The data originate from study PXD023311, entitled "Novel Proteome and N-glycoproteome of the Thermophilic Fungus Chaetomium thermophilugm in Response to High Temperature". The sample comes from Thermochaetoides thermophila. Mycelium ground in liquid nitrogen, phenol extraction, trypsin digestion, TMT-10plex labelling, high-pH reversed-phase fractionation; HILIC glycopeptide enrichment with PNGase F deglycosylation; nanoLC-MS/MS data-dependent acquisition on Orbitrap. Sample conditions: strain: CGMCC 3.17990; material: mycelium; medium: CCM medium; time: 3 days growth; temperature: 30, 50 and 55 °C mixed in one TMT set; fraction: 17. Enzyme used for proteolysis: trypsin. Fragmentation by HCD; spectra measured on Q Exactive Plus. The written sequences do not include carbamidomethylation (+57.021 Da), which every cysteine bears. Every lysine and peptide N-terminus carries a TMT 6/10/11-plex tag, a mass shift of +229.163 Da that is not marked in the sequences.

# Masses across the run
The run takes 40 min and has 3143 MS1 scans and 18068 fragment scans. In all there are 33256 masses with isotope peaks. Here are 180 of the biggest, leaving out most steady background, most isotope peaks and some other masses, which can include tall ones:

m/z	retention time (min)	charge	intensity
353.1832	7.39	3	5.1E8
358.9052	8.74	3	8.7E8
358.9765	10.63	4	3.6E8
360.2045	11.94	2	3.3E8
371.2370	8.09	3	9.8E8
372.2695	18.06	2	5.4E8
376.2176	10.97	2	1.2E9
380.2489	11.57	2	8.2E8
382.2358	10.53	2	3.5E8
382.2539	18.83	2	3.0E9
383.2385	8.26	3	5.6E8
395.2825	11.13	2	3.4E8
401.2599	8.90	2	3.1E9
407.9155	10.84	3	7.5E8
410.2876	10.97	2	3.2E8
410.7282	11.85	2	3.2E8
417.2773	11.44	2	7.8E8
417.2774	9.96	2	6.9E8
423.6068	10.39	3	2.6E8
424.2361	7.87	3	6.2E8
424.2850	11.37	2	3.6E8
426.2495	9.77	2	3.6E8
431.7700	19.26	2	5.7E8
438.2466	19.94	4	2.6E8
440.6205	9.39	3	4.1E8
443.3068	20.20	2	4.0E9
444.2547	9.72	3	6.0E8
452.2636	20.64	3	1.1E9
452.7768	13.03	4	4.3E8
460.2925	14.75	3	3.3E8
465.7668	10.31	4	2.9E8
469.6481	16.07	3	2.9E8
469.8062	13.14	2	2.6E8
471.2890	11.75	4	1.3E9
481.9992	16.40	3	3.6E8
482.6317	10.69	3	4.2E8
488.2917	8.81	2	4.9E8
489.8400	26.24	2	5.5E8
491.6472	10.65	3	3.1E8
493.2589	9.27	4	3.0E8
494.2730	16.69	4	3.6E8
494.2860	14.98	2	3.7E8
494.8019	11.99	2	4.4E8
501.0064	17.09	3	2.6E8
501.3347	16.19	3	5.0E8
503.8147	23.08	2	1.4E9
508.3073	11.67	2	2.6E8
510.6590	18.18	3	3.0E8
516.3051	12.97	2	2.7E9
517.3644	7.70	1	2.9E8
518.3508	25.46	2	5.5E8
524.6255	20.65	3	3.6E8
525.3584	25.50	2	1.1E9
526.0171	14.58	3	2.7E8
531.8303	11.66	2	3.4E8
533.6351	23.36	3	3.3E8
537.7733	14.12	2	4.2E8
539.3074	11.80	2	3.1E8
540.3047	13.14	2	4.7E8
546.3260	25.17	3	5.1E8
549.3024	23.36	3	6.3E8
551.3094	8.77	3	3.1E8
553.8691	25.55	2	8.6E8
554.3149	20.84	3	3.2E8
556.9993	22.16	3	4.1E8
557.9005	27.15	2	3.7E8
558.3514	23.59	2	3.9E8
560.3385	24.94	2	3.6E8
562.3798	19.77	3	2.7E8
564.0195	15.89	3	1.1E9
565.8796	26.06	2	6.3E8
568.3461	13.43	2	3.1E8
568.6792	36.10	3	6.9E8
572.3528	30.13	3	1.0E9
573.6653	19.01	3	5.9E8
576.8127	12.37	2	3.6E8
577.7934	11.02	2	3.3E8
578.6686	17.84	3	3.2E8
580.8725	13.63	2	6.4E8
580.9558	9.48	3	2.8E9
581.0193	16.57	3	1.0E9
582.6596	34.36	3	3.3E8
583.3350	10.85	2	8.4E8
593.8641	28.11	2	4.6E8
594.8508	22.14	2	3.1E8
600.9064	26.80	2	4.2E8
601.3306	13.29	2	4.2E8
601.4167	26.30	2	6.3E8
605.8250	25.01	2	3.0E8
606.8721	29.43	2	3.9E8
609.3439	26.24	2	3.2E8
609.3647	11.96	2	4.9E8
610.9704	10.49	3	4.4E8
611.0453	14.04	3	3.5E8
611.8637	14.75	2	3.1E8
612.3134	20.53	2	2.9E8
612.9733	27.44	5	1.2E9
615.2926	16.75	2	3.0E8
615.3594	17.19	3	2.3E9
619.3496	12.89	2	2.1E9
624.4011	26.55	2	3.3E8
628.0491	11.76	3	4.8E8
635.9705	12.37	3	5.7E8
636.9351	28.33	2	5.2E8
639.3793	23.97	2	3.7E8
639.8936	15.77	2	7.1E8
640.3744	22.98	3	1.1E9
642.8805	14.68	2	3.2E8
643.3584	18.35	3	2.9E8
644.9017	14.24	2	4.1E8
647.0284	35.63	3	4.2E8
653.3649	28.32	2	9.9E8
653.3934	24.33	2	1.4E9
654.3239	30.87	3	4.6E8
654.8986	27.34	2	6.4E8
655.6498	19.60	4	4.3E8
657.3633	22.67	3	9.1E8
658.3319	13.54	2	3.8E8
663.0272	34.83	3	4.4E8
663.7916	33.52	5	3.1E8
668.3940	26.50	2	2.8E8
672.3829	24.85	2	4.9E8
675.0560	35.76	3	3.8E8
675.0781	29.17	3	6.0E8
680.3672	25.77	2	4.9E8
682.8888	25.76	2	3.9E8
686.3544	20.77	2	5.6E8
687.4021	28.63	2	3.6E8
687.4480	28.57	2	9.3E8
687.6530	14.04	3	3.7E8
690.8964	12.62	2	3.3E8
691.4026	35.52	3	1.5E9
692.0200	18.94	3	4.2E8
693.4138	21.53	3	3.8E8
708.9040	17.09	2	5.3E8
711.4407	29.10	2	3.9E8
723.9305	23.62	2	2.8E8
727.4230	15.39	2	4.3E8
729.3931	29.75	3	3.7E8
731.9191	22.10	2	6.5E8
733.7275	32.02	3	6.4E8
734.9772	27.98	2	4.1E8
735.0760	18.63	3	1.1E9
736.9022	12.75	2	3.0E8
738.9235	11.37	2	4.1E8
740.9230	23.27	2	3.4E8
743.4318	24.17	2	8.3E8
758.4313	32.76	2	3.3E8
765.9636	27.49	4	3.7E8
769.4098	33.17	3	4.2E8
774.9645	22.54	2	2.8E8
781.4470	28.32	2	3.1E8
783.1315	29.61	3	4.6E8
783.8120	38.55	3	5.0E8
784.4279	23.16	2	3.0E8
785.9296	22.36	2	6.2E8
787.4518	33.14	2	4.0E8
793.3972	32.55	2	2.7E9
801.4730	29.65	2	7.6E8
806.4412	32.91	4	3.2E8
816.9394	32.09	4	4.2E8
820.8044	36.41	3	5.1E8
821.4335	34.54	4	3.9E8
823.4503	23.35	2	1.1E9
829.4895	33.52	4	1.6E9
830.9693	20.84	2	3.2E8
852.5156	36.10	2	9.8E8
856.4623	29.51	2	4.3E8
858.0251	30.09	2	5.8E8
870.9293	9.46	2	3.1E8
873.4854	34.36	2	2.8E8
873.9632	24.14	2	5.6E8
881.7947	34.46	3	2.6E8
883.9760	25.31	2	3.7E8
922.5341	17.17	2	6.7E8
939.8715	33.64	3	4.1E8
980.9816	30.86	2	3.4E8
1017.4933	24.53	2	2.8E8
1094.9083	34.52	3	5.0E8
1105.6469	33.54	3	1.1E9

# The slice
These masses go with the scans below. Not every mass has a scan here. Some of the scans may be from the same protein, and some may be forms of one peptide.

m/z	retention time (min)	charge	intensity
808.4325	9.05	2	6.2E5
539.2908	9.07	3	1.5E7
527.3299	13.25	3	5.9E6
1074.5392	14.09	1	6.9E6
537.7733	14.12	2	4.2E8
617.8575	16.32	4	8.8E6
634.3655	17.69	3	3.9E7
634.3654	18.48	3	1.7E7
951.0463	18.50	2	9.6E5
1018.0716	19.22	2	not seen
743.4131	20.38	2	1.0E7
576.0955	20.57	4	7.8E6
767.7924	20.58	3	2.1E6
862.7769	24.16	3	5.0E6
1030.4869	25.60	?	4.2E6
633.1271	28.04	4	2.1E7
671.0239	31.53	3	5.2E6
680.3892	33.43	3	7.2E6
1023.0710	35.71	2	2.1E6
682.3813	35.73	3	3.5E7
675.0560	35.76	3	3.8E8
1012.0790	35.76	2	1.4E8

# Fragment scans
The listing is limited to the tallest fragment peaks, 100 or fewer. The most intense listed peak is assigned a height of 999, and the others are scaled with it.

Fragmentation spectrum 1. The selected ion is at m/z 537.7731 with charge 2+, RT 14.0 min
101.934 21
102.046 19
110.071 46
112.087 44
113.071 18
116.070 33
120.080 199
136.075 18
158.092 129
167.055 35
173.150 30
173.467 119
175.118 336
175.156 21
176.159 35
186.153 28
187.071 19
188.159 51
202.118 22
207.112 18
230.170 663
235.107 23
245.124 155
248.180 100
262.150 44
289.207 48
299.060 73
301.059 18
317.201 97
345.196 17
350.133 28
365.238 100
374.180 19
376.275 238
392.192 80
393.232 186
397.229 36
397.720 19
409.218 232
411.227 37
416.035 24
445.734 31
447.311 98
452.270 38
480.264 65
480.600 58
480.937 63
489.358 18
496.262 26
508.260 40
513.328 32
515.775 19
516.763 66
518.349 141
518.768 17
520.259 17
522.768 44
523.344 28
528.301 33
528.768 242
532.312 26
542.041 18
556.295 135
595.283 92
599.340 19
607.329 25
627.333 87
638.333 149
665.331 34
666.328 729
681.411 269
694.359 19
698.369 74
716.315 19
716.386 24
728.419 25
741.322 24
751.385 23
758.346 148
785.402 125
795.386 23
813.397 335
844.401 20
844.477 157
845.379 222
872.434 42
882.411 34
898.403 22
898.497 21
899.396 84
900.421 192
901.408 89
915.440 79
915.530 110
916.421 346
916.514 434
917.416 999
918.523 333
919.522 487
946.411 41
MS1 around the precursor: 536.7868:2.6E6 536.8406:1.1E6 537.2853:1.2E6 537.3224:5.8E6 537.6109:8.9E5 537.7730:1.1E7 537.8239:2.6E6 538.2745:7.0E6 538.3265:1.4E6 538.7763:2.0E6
Labelled peaks: 175.12 y_1; 262.15 y_2; 409.22 y_3; 595.28 y_5; 758.35 y_6; 317.20 b_1; 480.26 b_2; 666.33 b_4; 813.40 b_5; 900.42 b_6; 158.09 y_1-NH3; 245.12 y_2-NH3; 392.19 y_3-NH3; 741.32 y_6-NH3; 795.39 b_5-H2O; 882.41 b_6-H2O; 289.21 a_1; 452.27 a_2; 638.33 a_4; 785.40 a_5; 872.43 a_6; 528.77 p-H2O(2+); 350.13 internal YGE; 112.09 immonium R-NH3; 120.08 immonium F; 136.08 immonium Y; 230.17 whole tag
Best match: SYGEFSR [very likely, 85%]
Protein: Putative heat shock protein (CTHT_0042100, G0SAF6, Chaetomium thermophilum)

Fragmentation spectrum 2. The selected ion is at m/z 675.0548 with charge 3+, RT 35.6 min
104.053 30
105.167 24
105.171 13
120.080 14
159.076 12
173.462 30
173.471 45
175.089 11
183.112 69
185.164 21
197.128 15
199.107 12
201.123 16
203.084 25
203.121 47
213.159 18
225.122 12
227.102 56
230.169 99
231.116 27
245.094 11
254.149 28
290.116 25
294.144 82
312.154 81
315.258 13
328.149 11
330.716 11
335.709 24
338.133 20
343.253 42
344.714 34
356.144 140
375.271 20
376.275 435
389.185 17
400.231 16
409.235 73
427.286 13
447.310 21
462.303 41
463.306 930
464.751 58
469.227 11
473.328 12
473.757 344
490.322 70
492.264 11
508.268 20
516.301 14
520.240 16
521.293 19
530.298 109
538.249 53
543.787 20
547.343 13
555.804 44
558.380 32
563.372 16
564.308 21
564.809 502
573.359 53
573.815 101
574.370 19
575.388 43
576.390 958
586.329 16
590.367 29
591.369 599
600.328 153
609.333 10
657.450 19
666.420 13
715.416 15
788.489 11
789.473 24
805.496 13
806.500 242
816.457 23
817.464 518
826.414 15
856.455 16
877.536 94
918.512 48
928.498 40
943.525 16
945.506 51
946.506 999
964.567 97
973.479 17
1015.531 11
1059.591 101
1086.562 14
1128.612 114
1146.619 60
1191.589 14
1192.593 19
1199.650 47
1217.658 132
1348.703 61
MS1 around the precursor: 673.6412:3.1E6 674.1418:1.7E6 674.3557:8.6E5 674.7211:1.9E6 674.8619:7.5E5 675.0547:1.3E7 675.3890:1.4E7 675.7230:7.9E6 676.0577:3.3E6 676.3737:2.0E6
Labelled peaks: 376.28 y_1; 463.31 y_2; 576.39 y_3; 806.50 y_5; 877.54 y_6; 964.57 y_7; 343.25 b_1; 490.32 b_2; 591.37 b_3; 817.46 b_5; 946.51 b_6; 1059.59 b_7; 1146.62 b_8; 1217.66 b_9; 1348.70 b_10; 558.38 y_3-H2O; 657.45 y_4-H2O; 788.49 y_5-H2O; 789.47 y_5-NH3; 573.36 b_3-H2O; 928.50 b_6-H2O; 1128.61 b_8-H2O; 1199.65 b_9-H2O; 315.26 a_1; 563.37 a_3; 918.51 a_6; 159.08 internal SA; 175.09 internal AM-CO; 183.11 internal IS-H2O; 185.16 internal VL-CO; 199.11 internal TP; 201.12 internal IS; 203.08 internal AM; 203.12 internal MV-CO; 213.16 internal VL; 227.10 internal PE; 231.12 internal MV; 290.12 internal SAM; 328.15 internal TPE; 338.13 internal PEE-H2O; 356.14 internal PEE; 389.19 internal SAMV; 469.23 internal PEEI; 104.05 immonium M; 120.08 immonium F; 230.17 whole tag
Best match: IFTPEEISAMVLSK [near certain, 99%]
Protein: Endoplasmic reticulum chaperone BiP (CTHT_0044200, G0S916, Chaetomium thermophilum)

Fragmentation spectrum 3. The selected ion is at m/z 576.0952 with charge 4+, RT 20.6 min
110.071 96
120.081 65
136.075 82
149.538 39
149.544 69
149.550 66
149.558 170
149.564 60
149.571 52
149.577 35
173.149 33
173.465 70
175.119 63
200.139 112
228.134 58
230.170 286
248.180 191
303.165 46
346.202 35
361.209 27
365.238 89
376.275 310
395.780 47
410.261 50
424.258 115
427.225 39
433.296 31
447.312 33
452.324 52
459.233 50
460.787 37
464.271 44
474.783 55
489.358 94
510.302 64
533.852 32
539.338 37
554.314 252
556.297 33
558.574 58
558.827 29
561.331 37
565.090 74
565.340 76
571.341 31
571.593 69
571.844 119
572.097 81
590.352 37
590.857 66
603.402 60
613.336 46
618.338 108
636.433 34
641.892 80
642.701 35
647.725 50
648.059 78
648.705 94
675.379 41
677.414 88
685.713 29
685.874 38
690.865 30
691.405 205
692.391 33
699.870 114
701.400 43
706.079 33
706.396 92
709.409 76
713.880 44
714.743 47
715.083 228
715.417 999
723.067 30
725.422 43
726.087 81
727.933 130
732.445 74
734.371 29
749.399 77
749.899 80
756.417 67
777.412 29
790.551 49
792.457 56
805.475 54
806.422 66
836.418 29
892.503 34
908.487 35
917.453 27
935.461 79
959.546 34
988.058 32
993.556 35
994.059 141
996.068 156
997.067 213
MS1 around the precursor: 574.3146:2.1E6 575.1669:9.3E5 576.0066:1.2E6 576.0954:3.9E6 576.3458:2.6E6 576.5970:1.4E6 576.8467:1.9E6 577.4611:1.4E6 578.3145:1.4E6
Labelled peaks: 376.28 y_1; 790.55 y_3; 395.78 y_3(2+); 452.32 y_4(2+); 533.85 y_5(2+); 641.89 y_7(2+); 677.41 y_8(2+); 727.93 y_9(2+); 792.46 y_10(2+); 647.73 y_11(3+); 361.21 b_1; 424.26 b_3(2+); 474.78 b_4(2+); 510.30 b_5(2+); 618.34 b_7(2+); 699.87 b_8(2+); 756.42 b_9(2+); 642.70 b_11(3+); 690.87 b_8-H2O(2+); 571.59 p-H2O(4+); 571.84 p-NH3(4+); 136.08 immonium Y; 230.17 whole tag; 572.10 p-NH3(4+) M+1; 648.06 y_11(3+) M+1
Best match: MKETAESYLGKK [near certain, 99%]
Protein: Endoplasmic reticulum chaperone BiP (CTHT_0044200, G0S916, Chaetomium thermophilum)

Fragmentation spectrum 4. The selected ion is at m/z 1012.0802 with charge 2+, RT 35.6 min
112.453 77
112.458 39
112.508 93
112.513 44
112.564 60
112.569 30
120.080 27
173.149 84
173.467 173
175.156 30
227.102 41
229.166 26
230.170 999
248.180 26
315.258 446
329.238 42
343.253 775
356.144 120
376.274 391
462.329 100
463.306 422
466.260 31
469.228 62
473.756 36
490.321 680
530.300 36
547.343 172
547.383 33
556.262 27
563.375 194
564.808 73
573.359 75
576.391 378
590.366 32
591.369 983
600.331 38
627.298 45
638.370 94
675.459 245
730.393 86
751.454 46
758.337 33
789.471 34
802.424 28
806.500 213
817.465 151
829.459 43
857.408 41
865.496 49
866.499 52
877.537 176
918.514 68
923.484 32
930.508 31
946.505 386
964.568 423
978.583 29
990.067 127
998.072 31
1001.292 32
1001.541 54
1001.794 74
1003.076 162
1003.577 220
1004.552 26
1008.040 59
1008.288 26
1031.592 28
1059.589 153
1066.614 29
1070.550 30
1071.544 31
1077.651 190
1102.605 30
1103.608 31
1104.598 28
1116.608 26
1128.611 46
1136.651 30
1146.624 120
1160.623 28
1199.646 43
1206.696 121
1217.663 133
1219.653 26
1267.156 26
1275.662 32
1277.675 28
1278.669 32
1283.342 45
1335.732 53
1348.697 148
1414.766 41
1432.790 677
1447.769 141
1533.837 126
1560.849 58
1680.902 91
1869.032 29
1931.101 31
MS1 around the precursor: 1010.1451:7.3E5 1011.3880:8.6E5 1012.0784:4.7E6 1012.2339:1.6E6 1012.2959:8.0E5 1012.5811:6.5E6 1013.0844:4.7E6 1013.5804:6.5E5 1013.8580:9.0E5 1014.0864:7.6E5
The same neutral mass as scan 2, in a different charge state and at about the same time. The peaks in common include that scan's b_9, b_10, y_1, y_2, y_3, y_5, y_6 and y_7.
Labelled peaks: 376.27 y_1; 463.31 y_2; 576.39 y_3; 675.46 y_4; 806.50 y_5; 877.54 y_6; 964.57 y_7; 1077.65 y_8; 1206.70 y_9; 1335.73 y_10; 1432.79 y_11; 1533.84 y_12; 1680.90 y_13; 343.25 b_1; 490.32 b_2; 591.37 b_3; 817.47 b_5; 946.51 b_6; 1059.59 b_7; 1146.62 b_8; 1217.66 b_9; 1348.70 b_10; 1447.77 b_11; 1560.85 b_12; 789.47 y_5-NH3; 1414.77 y_11-H2O; 573.36 b_3-H2O; 1128.61 b_8-H2O; 1199.65 b_9-H2O; 315.26 a_1; 462.33 a_2; 563.38 a_3; 918.51 a_6; 1031.59 a_7; 1003.08 p-H2O(2+); 227.10 internal PE; 356.14 internal PEE; 469.23 internal PEEI; 556.26 internal PEEIS; 627.30 internal PEEISA; 120.08 immonium F; 230.17 whole tag; 1003.58 p-H2O(2+) M+1
Best match: IFTPEEISAMVLSK [near certain, 99%]
Protein: Endoplasmic reticulum chaperone BiP (CTHT_0044200, G0S916, Chaetomium thermophilum)

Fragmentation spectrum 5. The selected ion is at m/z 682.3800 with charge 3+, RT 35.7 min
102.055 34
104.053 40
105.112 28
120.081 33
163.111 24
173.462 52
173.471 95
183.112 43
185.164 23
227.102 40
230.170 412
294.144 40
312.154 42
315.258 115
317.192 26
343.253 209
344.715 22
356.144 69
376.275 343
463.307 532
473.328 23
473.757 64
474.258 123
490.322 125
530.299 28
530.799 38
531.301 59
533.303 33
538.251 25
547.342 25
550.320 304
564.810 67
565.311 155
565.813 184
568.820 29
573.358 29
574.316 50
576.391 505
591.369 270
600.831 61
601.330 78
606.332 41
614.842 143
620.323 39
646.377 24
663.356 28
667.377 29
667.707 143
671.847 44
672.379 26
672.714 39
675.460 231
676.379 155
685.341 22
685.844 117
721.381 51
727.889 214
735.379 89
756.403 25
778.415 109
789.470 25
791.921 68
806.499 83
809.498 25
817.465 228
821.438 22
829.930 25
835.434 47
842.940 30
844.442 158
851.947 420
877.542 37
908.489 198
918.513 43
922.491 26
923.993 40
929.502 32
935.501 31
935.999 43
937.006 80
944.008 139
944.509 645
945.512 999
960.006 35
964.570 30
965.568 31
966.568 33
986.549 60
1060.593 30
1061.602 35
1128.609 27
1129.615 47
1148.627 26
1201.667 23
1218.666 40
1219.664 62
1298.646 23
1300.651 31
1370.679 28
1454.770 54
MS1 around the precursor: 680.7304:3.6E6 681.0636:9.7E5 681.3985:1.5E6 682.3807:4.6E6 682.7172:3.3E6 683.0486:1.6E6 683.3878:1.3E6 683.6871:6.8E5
Against scan 4, this peptide measures about 21.97 Da heavier. Recurring here: scan 4's b_5, y_1, y_2, y_3, y_4, y_5, y_6 and y_7. Shifted by that mass: scan 4's b_10 to 1370.68, y_11 to 1454.77.
Labelled peaks: 376.28 y_1; 463.31 y_2; 576.39 y_3; 675.46 y_4; 806.50 y_5; 877.54 y_6; 964.57 y_7; 614.84 y_9(2+); 1454.77 y_11; 727.89 y_11(2+); 778.42 y_12(2+); 851.95 y_13(2+); 343.25 b_1; 490.32 b_2; 591.37 b_3; 817.47 b_5; 1370.68 b_10; 789.47 y_5-NH3; 606.33 y_9-NH3(2+); 842.94 y_13-H2O(2+); 573.36 b_3-H2O; 315.26 a_1; 676.38 p-H2O(3+); 102.06 immonium E; 104.05 immonium M; 120.08 immonium F; 230.17 whole tag; 965.57 y_7 M+1; 966.57 y_7 M+2
Best match: IFTPEEISAMVLSK and a sodium ion in place of a proton (+21.982 Da), position not fixed by the fragments [very likely, 90%]
Protein: Endoplasmic reticulum chaperone BiP (CTHT_0044200, G0S916, Chaetomium thermophilum)

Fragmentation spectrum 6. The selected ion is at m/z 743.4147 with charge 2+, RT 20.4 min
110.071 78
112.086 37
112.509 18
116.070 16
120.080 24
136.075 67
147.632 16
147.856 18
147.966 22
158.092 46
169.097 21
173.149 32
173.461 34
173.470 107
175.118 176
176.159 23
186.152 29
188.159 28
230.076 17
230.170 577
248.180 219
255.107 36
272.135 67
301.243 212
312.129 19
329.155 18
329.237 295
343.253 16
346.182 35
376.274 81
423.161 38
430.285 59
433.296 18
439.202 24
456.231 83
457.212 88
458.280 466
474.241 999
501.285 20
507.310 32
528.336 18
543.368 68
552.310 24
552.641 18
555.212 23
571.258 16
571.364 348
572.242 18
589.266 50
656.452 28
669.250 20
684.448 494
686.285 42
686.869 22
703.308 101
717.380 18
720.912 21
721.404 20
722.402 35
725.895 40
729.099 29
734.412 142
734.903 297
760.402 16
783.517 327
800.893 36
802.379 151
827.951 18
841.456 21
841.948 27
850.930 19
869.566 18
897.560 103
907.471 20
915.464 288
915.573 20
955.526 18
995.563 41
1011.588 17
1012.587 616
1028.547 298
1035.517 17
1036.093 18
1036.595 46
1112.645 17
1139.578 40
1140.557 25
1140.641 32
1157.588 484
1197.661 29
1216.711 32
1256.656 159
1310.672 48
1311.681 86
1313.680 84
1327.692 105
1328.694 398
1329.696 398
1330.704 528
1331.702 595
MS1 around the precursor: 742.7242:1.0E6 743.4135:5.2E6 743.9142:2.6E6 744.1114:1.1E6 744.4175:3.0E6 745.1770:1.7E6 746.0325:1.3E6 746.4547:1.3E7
Labelled peaks: 175.12 y_1; 346.18 y_3; 474.24 y_4; 589.27 y_5; 703.31 y_6; 802.38 y_7; 915.46 y_8; 1028.55 y_9; 1157.59 y_10; 329.24 b_1; 458.28 b_2; 571.36 b_3; 684.45 b_4; 783.52 b_5; 897.56 b_6; 1012.59 b_7; 1140.64 b_8; 1197.66 b_9; 158.09 y_1-NH3; 272.14 y_2-NH3; 329.16 y_3-NH3; 456.23 y_4-H2O; 457.21 y_4-NH3; 571.26 y_5-H2O; 572.24 y_5-NH3; 686.29 y_6-NH3; 1139.58 y_10-H2O; 1140.56 y_10-NH3; 995.56 b_7-NH3; 301.24 a_1; 430.29 a_2; 543.37 a_3; 656.45 a_4; 869.57 a_6; 1112.65 a_8; 734.41 p-H2O(2+); 734.90 p-NH3(2+); 230.08 internal ND; 112.09 immonium R-NH3; 230.17 whole tag
Best match: VEILVNDQGNR [near certain, 99%]
Protein: Endoplasmic reticulum chaperone BiP (CTHT_0044200, G0S916, Chaetomium thermophilum)

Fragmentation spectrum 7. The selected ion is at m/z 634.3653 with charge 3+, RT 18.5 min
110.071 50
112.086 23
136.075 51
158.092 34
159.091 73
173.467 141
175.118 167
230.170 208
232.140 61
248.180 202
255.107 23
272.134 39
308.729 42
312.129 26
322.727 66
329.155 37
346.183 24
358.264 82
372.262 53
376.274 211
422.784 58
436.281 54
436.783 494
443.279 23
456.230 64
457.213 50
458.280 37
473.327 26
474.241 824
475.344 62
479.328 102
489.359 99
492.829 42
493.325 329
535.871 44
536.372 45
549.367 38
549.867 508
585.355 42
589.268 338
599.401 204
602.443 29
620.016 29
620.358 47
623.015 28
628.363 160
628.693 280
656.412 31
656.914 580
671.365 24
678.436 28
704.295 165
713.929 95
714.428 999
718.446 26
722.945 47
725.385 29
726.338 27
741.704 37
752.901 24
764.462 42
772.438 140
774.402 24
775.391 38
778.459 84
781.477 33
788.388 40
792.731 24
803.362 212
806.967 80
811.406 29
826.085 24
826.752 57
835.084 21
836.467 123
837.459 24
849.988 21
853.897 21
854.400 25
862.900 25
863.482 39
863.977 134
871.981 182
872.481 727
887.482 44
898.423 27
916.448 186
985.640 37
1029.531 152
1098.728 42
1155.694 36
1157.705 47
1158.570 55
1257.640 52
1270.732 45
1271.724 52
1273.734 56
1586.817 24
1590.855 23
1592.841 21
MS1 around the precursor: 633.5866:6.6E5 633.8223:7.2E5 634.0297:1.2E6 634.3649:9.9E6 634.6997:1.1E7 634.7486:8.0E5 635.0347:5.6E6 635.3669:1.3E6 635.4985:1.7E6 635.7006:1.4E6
Against scan 6, this peptide measures about 415.26 Da heavier. Shared peaks include scan 6's y_1, y_3, y_4 and y_5.
Labelled peaks: 175.12 y_1; 346.18 y_3; 474.24 y_4; 589.27 y_5; 704.30 y_6; 803.36 y_7; 916.45 y_8; 1029.53 y_9; 1158.57 y_10; 1257.64 y_11; 322.73 b_2(2+); 372.26 b_3(2+); 436.78 b_4(2+); 985.64 b_5; 493.33 b_5(2+); 1098.73 b_6; 549.87 b_6(2+); 599.40 b_7(2+); 656.91 b_8(2+); 714.43 b_9(2+); 778.46 b_10(2+); 806.97 b_11(2+); 158.09 y_1-NH3; 272.13 y_2-NH3; 329.16 y_3-NH3; 456.23 y_4-H2O; 457.21 y_4-NH3; 628.36 p-H2O(3+); 628.69 p-NH3(3+); 112.09 immonium R-NH3; 230.17 whole tag
Best match: GKVEILVN(+0.98)DQGNR [near certain, 99%]
Protein: Endoplasmic reticulum chaperone BiP (CTHT_0044200, G0S916, Chaetomium thermophilum)

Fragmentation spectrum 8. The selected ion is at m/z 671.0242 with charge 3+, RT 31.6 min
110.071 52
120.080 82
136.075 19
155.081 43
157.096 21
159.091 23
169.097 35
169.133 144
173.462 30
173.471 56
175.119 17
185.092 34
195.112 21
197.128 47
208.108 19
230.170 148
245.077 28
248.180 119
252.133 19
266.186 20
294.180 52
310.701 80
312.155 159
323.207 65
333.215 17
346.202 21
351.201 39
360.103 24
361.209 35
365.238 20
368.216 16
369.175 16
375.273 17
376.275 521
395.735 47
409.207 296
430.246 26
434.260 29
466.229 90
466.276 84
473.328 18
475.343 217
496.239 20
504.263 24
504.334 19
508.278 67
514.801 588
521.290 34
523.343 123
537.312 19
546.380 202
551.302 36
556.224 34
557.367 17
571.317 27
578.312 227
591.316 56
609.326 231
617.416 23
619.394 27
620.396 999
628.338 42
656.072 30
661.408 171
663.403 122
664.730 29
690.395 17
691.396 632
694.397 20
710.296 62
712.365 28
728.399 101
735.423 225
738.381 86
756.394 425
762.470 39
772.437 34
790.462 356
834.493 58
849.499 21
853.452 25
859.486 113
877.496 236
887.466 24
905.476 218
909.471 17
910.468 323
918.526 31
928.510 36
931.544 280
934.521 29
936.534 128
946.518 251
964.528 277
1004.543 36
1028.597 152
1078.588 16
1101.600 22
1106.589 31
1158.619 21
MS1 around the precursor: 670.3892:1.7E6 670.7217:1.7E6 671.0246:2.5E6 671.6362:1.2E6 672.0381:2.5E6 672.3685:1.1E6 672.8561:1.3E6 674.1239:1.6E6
Labelled peaks: 376.28 y_1; 475.34 y_2; 546.38 y_3; 661.41 y_4; 905.48 y_6; 1004.54 y_7; 1101.60 y_8; 551.30 y_8(2+); 1158.62 y_9; 628.34 y_10(2+); 361.21 b_1; 508.28 b_2; 609.33 b_3; 756.39 b_4; 853.45 b_5; 910.47 b_6; 1106.59 b_8; 772.44 y_5-H2O; 887.47 y_6-H2O; 591.32 b_3-H2O; 738.38 b_4-H2O; 333.22 a_1; 728.40 a_4; 1078.59 a_8; 252.13 internal PGP; 312.16 internal PVD; 351.20 internal PGPV; 360.10 internal DQ(+0.98)D; 369.18 internal GPVD; 466.23 internal PGPVD; 556.22 internal PVDQ(+0.98)D; 120.08 immonium F; 230.17 whole tag
Best match: MFTFPGPVDQ(+0.98)DAVK [near certain, 99%]
Protein: Putative heat shock protein (CTHT_0042100, G0SAF6, Chaetomium thermophilum)

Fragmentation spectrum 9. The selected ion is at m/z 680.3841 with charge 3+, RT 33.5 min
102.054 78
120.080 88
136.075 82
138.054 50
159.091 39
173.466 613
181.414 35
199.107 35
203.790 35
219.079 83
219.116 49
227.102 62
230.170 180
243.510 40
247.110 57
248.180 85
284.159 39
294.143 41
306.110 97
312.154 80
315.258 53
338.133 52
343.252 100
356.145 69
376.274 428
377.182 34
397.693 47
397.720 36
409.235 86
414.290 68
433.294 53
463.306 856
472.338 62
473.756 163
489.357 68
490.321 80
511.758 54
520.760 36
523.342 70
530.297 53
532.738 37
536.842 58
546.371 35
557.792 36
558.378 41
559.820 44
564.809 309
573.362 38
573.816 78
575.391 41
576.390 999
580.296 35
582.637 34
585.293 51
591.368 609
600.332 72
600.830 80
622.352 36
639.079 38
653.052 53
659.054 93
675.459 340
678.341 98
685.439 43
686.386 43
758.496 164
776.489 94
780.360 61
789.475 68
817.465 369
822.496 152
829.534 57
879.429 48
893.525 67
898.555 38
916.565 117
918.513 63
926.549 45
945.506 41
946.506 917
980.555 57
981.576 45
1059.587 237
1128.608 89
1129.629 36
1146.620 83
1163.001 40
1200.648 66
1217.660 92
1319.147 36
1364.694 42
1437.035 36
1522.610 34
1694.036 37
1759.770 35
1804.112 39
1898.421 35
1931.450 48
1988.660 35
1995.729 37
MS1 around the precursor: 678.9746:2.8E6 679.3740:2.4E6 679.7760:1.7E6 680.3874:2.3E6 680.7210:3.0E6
Compared with scan 4, this peptide measures about 15.98 Da heavier. Recurring here: that scan's b_6, b_7, b_8, b_9, y_1, y_2, y_3 and y_4. Moved by the same mass: that scan's b_10 to 1364.69, y_5 to 822.50, y_6 to 893.53, y_7 to 980.56.
Labelled peaks: 376.27 y_1; 463.31 y_2; 576.39 y_3; 675.46 y_4; 822.50 y_5; 893.53 y_6; 980.56 y_7; 343.25 b_1; 490.32 b_2; 591.37 b_3; 817.47 b_5; 946.51 b_6; 1059.59 b_7; 1146.62 b_8; 1217.66 b_9; 1364.69 b_10; 558.38 y_3-H2O; 758.50 y_5-CH4SO; 829.53 y_6-CH4SO; 916.57 y_7-CH4SO; 573.36 b_3-H2O; 1128.61 b_8-H2O; 315.26 a_1; 918.51 a_6; 659.05 p-CH4SO(3+); 199.11 internal TP; 219.08 internal AM(+15.99); 219.12 internal M(+15.99)V-CO; 227.10 internal PE; 247.11 internal M(+15.99)V; 306.11 internal SAM(+15.99); 338.13 internal PEE-H2O; 356.15 internal PEE; 102.05 immonium E; 120.08 immonium F; 230.17 whole tag
Best match: IFTPEEISAM(+15.99)VLSK [near certain, 99%]
Protein: Endoplasmic reticulum chaperone BiP (CTHT_0044200, G0S916, Chaetomium thermophilum)

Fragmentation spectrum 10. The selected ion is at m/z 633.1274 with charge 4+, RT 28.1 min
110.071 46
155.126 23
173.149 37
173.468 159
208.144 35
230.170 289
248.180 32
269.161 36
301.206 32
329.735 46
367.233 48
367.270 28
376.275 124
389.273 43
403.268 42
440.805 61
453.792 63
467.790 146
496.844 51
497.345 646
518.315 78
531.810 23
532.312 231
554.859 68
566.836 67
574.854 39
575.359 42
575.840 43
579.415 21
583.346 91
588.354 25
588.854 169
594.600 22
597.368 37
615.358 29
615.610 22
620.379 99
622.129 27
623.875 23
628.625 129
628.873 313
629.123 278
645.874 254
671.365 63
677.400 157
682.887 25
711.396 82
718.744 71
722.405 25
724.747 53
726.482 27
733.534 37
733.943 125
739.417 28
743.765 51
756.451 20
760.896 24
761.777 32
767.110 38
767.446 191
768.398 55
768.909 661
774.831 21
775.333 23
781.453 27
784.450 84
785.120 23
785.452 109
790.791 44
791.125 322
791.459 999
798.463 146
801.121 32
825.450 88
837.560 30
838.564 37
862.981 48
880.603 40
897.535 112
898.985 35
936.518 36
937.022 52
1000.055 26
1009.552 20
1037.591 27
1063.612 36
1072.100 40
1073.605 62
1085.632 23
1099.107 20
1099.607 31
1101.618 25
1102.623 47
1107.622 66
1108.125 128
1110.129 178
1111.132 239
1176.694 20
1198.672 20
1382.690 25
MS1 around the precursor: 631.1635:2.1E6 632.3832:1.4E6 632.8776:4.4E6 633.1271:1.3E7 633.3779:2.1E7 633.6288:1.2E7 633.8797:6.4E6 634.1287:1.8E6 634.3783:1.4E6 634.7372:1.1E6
Labelled peaks: 376.28 y_1; 733.53 y_2; 367.27 y_2(2+); 880.60 y_3; 440.81 y_3(2+); 497.35 y_4(2+); 554.86 y_5(2+); 620.38 y_6(2+); 677.40 y_7(2+); 733.94 y_8(2+); 798.46 y_9(2+); 862.98 y_10(2+); 936.52 y_11(2+); 743.77 y_12(3+); 301.21 b_1; 329.74 b_2(2+); 403.27 b_3(2+); 467.79 b_4(2+); 1063.61 b_5; 532.31 b_5(2+); 1176.69 b_6; 588.85 b_6(2+); 645.87 b_7(2+); 711.40 b_8(2+); 768.91 b_9(2+); 825.45 b_10(2+); 898.99 b_11(2+); 718.74 b_12(3+); 628.63 p-H2O(4+); 628.87 p-NH3(4+); 230.17 whole tag; 629.12 p-NH3(4+) M+1; 937.02 y_11(2+) M+1
Best match: AKFEELNMDLFKK [near certain, 99%]
Protein: Endoplasmic reticulum chaperone BiP (CTHT_0044200, G0S916, Chaetomium thermophilum)

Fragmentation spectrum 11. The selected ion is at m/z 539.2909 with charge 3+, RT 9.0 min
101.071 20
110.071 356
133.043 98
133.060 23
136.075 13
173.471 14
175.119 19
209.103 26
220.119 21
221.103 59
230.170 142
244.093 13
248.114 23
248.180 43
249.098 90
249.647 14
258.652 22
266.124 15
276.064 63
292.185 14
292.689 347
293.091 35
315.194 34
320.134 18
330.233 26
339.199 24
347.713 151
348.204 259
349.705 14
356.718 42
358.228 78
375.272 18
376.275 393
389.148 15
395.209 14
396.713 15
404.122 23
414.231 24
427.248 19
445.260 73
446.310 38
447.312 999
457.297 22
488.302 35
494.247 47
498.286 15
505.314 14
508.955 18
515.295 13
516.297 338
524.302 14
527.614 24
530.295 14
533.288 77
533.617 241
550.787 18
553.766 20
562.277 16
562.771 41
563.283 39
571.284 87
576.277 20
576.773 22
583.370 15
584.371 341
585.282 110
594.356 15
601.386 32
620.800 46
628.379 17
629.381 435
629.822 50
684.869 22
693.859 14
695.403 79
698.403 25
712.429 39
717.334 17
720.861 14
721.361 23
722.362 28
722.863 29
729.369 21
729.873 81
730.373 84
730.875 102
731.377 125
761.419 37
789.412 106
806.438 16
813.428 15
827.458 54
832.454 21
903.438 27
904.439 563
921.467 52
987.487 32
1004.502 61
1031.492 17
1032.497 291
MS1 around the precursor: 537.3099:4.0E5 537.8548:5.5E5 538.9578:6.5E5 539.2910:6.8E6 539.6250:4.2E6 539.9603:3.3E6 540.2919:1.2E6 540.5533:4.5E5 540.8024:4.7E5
Labelled peaks: 376.28 y_1; 447.31 y_2; 584.37 y_3; 292.69 y_3(2+); 712.43 y_4; 356.72 y_4(2+); 827.46 y_5; 414.23 y_5(2+); 987.49 y_6; 494.25 y_6(2+); 550.79 y_7(2+); 629.82 y_9(2+); 358.23 b_1; 445.26 b_2; 516.30 b_3; 629.38 b_4; 789.41 b_5; 904.44 b_6; 1032.50 b_7; 585.28 b_8(2+); 620.80 b_9(2+); 695.40 y_4-NH3; 348.20 y_4-NH3(2+); 427.25 b_2-H2O; 498.29 b_3-H2O; 576.28 b_8-H2O(2+); 576.77 b_8-NH3(2+); 330.23 a_1; 488.30 a_3; 601.39 a_4; 761.42 a_5; 1004.50 a_7; 533.29 p-H2O(3+); 533.62 p-NH3(3+); 209.10 internal HA; 244.09 internal DQ; 266.12 internal QH; 276.06 internal CD; 389.15 internal LCD; 404.12 internal CDQ; 101.07 immonium Q; 110.07 immonium H; 133.04 immonium C(cam); 230.17 whole tag
Best match: QSALCDQHAK [near certain, 99%]
Protein: Protein phosphatase PP2A regulatory subunit B (CTHT_0010180, G0S0I9, Chaetomium thermophilum)

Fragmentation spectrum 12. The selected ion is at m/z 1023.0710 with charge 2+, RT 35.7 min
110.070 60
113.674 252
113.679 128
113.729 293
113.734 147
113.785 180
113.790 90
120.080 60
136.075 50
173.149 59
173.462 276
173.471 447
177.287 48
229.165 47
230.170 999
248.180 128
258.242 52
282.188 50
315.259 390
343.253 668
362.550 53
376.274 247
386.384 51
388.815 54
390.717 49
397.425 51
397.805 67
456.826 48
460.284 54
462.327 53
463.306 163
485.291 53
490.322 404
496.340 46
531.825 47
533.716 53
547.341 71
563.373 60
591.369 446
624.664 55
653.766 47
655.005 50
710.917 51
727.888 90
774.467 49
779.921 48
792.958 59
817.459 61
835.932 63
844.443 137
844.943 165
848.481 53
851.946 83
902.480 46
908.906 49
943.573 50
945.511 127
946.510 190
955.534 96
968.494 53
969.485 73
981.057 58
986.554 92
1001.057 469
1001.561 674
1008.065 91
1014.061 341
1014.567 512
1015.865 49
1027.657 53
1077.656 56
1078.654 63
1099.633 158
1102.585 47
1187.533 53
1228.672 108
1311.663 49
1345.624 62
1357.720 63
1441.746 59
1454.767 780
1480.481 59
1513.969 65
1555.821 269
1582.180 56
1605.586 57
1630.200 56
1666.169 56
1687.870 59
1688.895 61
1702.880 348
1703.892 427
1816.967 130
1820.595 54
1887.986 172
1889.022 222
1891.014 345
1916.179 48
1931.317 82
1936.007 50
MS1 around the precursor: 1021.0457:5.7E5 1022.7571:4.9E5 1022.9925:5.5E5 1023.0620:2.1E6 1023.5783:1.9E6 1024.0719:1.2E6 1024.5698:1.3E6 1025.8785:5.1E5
Same neutral mass as scan 5, in a different charge state and at about the same time. Recurring here: scan 5's b_2, b_3, b_5, y_1, y_2, y_11, y_11(2+) and y_13(2+).
Labelled peaks: 376.27 y_1; 463.31 y_2; 1077.66 y_8; 1228.67 y_9; 1357.72 y_10; 1454.77 y_11; 727.89 y_11(2+); 1555.82 y_12; 1702.88 y_13; 851.95 y_13(2+); 343.25 b_1; 490.32 b_2; 591.37 b_3; 817.46 b_5; 968.49 b_6; 315.26 a_1; 462.33 a_2; 563.37 a_3; 1014.06 p-H2O(2+); 1014.57 p-NH3(2+); 120.08 immonium F; 230.17 whole tag; 1078.65 y_8 M+1; 1703.89 y_13 M+1
Best match: IFTPEEISAMVLSK with a sodium ion in place of a proton (+21.982 Da); the site is not settled [very likely, 90%]
Protein: Endoplasmic reticulum chaperone BiP (CTHT_0044200, G0S916, Chaetomium thermophilum)

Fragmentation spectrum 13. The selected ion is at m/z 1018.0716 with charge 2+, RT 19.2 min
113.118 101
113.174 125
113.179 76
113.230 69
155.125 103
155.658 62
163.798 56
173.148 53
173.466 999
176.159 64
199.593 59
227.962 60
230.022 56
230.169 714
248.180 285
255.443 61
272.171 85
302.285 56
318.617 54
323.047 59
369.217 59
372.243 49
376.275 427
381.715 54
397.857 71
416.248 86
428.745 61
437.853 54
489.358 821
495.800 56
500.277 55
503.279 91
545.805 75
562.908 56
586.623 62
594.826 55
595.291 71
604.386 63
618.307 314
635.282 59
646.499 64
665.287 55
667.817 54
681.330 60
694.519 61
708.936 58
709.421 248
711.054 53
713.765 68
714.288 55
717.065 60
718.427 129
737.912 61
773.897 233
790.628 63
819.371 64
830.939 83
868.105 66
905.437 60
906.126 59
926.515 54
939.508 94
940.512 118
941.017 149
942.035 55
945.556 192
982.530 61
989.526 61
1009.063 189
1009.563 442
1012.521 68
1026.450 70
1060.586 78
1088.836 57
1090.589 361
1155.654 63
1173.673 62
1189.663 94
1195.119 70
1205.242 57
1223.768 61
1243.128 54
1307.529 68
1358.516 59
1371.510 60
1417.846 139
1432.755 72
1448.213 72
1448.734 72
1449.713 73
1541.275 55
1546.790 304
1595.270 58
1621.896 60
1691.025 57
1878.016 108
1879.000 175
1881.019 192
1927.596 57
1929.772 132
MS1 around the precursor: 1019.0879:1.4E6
Labelled peaks: 376.28 y_1; 489.36 y_2; 604.39 y_3; 718.43 y_4; 945.56 y_6; 1060.59 y_7; 1417.85 y_8; 709.42 y_8(2+); 416.25 b_1; 503.28 b_2; 618.31 b_3; 1090.59 b_5; 545.81 b_5(2+); 1189.66 b_6; 1546.79 b_9; 773.90 b_9(2+); 1009.06 p-H2O(2+); 1009.56 p-NH3(2+); 230.17 whole tag
Best match: WSDKDVQNDIK [near certain, 99%]
Protein: Endoplasmic reticulum chaperone BiP (CTHT_0044200, G0S916, Chaetomium thermophilum)

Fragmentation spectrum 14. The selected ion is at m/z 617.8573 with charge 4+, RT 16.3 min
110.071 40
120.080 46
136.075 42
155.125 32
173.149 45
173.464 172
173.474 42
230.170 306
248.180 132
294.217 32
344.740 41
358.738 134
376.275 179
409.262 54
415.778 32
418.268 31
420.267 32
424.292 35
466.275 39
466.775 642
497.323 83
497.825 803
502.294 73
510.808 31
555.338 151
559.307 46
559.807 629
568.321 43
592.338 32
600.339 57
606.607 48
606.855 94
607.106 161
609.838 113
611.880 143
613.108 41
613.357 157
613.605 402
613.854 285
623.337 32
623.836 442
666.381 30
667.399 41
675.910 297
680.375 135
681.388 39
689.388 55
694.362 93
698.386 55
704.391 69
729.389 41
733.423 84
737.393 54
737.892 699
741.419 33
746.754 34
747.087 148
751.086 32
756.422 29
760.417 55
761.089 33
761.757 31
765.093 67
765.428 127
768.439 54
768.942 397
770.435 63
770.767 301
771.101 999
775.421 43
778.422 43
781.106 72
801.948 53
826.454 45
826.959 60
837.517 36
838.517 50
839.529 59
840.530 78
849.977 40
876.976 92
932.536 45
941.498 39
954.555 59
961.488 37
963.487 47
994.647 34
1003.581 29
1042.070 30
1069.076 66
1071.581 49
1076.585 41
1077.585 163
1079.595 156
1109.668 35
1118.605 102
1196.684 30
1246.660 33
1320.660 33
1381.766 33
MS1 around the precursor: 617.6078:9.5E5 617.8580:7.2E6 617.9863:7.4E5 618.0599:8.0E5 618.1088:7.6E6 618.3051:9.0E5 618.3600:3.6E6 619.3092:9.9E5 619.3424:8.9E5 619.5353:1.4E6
Labelled peaks: 376.28 y_1; 424.29 y_3(2+); 994.65 y_4; 497.83 y_4(2+); 1109.67 y_5; 555.34 y_5(2+); 611.88 y_6(2+); 675.91 y_7(2+); 733.42 y_8(2+); 768.94 y_9(2+); 826.45 y_10(2+); 876.98 y_11(2+); 941.50 y_12(2+); 294.22 b_1(2+); 358.74 b_2(2+); 409.26 b_3(2+); 932.54 b_4; 466.78 b_4(2+); 1003.58 b_5; 502.29 b_5(2+); 1118.61 b_6; 559.81 b_6(2+); 1246.66 b_7; 623.84 b_7(2+); 680.38 b_8(2+); 737.89 b_9(2+); 698.39 b_12(3+); 415.78 y_3-NH3(2+); 667.40 y_7-NH3(2+); 613.36 p-H2O(4+); 613.61 p-NH3(4+); 120.08 immonium F; 230.17 whole tag; 613.85 p-NH3(4+) M+1; 826.96 y_10(2+) M+1
Best match: KETDADQIDFNKK [near certain, 99%]
Protein: Protein phosphatase PP2A regulatory subunit B (CTHT_0010180, G0S0I9, Chaetomium thermophilum)

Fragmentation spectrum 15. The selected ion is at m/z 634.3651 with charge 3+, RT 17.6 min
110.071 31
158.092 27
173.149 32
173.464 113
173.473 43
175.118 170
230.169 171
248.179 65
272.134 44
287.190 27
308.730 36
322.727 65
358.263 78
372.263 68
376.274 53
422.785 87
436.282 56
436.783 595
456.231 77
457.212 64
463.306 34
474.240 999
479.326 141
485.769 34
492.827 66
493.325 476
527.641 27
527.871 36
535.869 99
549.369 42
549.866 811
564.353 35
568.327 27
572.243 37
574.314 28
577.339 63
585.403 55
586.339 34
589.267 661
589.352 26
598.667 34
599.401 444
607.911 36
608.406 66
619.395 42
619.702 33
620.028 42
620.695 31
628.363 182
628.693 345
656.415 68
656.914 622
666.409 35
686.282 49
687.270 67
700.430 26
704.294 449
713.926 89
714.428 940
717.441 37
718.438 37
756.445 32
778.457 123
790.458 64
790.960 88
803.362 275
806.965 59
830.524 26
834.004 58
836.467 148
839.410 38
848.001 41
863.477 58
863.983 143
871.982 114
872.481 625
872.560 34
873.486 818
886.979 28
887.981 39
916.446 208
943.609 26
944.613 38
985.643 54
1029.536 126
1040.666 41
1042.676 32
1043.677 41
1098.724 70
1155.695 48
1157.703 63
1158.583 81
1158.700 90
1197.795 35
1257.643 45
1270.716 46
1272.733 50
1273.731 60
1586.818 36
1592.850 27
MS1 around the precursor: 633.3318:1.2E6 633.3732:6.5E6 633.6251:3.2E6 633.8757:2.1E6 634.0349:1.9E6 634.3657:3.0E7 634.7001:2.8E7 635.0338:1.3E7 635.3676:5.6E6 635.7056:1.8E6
The same precursor as scan 7. The peaks in common include scan 7's y_4, y_5, y_6, y_7, y_8, y_9, y_10 and y_11.
Labelled peaks: 175.12 y_1; 474.24 y_4; 589.27 y_5; 704.29 y_6; 803.36 y_7; 916.45 y_8; 1029.54 y_9; 1158.58 y_10; 1257.64 y_11; 287.19 b_1; 322.73 b_2(2+); 372.26 b_3(2+); 872.56 b_4; 436.78 b_4(2+); 985.64 b_5; 493.33 b_5(2+); 1098.72 b_6; 549.87 b_6(2+); 1197.80 b_7; 599.40 b_7(2+); 656.91 b_8(2+); 714.43 b_9(2+); 778.46 b_10(2+); 806.97 b_11(2+); 863.98 b_12(2+); 158.09 y_1-NH3; 272.13 y_2-NH3; 456.23 y_4-H2O; 457.21 y_4-NH3; 572.24 y_5-NH3; 686.28 y_6-H2O; 687.27 y_6-NH3; 628.36 p-H2O(3+); 628.69 p-NH3(3+); 230.17 whole tag
Best match: GKVEILVN(+0.98)DQGNR [near certain, 99%]
Protein: Endoplasmic reticulum chaperone BiP (CTHT_0044200, G0S916, Chaetomium thermophilum)

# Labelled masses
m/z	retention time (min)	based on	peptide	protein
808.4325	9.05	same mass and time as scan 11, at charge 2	QSALCDQHAK	Protein phosphatase PP2A regulatory subunit B (G0S0I9)
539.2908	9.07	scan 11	QSALCDQHAK	Protein phosphatase PP2A regulatory subunit B (G0S0I9)
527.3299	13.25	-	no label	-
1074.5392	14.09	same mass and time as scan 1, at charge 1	SYGEFSR	Putative heat shock protein (G0SAF6)
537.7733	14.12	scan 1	SYGEFSR	Putative heat shock protein (G0SAF6)
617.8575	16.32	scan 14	KETDADQIDFNKK	Protein phosphatase PP2A regulatory subunit B (G0S0I9)
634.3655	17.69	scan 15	GKVEILVN(+0.98)DQGNR	Endoplasmic reticulum chaperone BiP (G0S916)
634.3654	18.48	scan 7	GKVEILVN(+0.98)DQGNR	Endoplasmic reticulum chaperone BiP (G0S916)
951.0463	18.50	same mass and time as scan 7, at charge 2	GKVEILVN(+0.98)DQGNR	Endoplasmic reticulum chaperone BiP (G0S916)
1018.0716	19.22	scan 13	WSDKDVQNDIK	Endoplasmic reticulum chaperone BiP (G0S916)
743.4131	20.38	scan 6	VEILVNDQGNR	Endoplasmic reticulum chaperone BiP (G0S916)
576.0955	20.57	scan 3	MKETAESYLGKK	Endoplasmic reticulum chaperone BiP (G0S916)
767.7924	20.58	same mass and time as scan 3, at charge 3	MKETAESYLGKK	Endoplasmic reticulum chaperone BiP (G0S916)
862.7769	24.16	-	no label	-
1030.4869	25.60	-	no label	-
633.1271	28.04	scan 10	AKFEELNMDLFKK	Endoplasmic reticulum chaperone BiP (G0S916)
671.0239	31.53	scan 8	MFTFPGPVDQ(+0.98)DAVK	Putative heat shock protein (G0SAF6)
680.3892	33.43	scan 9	IFTPEEISAM(+15.99)VLSK	Endoplasmic reticulum chaperone BiP (G0S916)
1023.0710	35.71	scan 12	IFTPEEISAMVLSK with a sodium ion in place of a proton (+21.982 Da); the site is not settled	Endoplasmic reticulum chaperone BiP (G0S916)
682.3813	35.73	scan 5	IFTPEEISAMVLSK with a sodium ion in place of a proton (+21.982 Da) (unlocalised)	Endoplasmic reticulum chaperone BiP (G0S916)
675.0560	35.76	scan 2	IFTPEEISAMVLSK	Endoplasmic reticulum chaperone BiP (G0S916)
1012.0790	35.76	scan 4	IFTPEEISAMVLSK	Endoplasmic reticulum chaperone BiP (G0S916)

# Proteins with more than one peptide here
- Scans 1 and 8: 2 peptides of Putative heat shock protein (CTHT_0042100, G0SAF6, Chaetomium thermophilum). These scans cover residues 148-168 of its 196 residues.
- Scans 2, 3, 4, 5, 6, 7, 9, 10, 12, 13 and 15: 6 peptides of Endoplasmic reticulum chaperone BiP (CTHT_0044200, G0S916, Chaetomium thermophilum). These scans cover residues 60-72, 114-124, 149-174 and 335-347 of its 664 residues.
- Scans 11 and 14: 2 peptides of Protein phosphatase PP2A regulatory subunit B (CTHT_0010180, G0S0I9, Chaetomium thermophilum). These scans cover residues 266-275 and 438-450 of its 477 residues.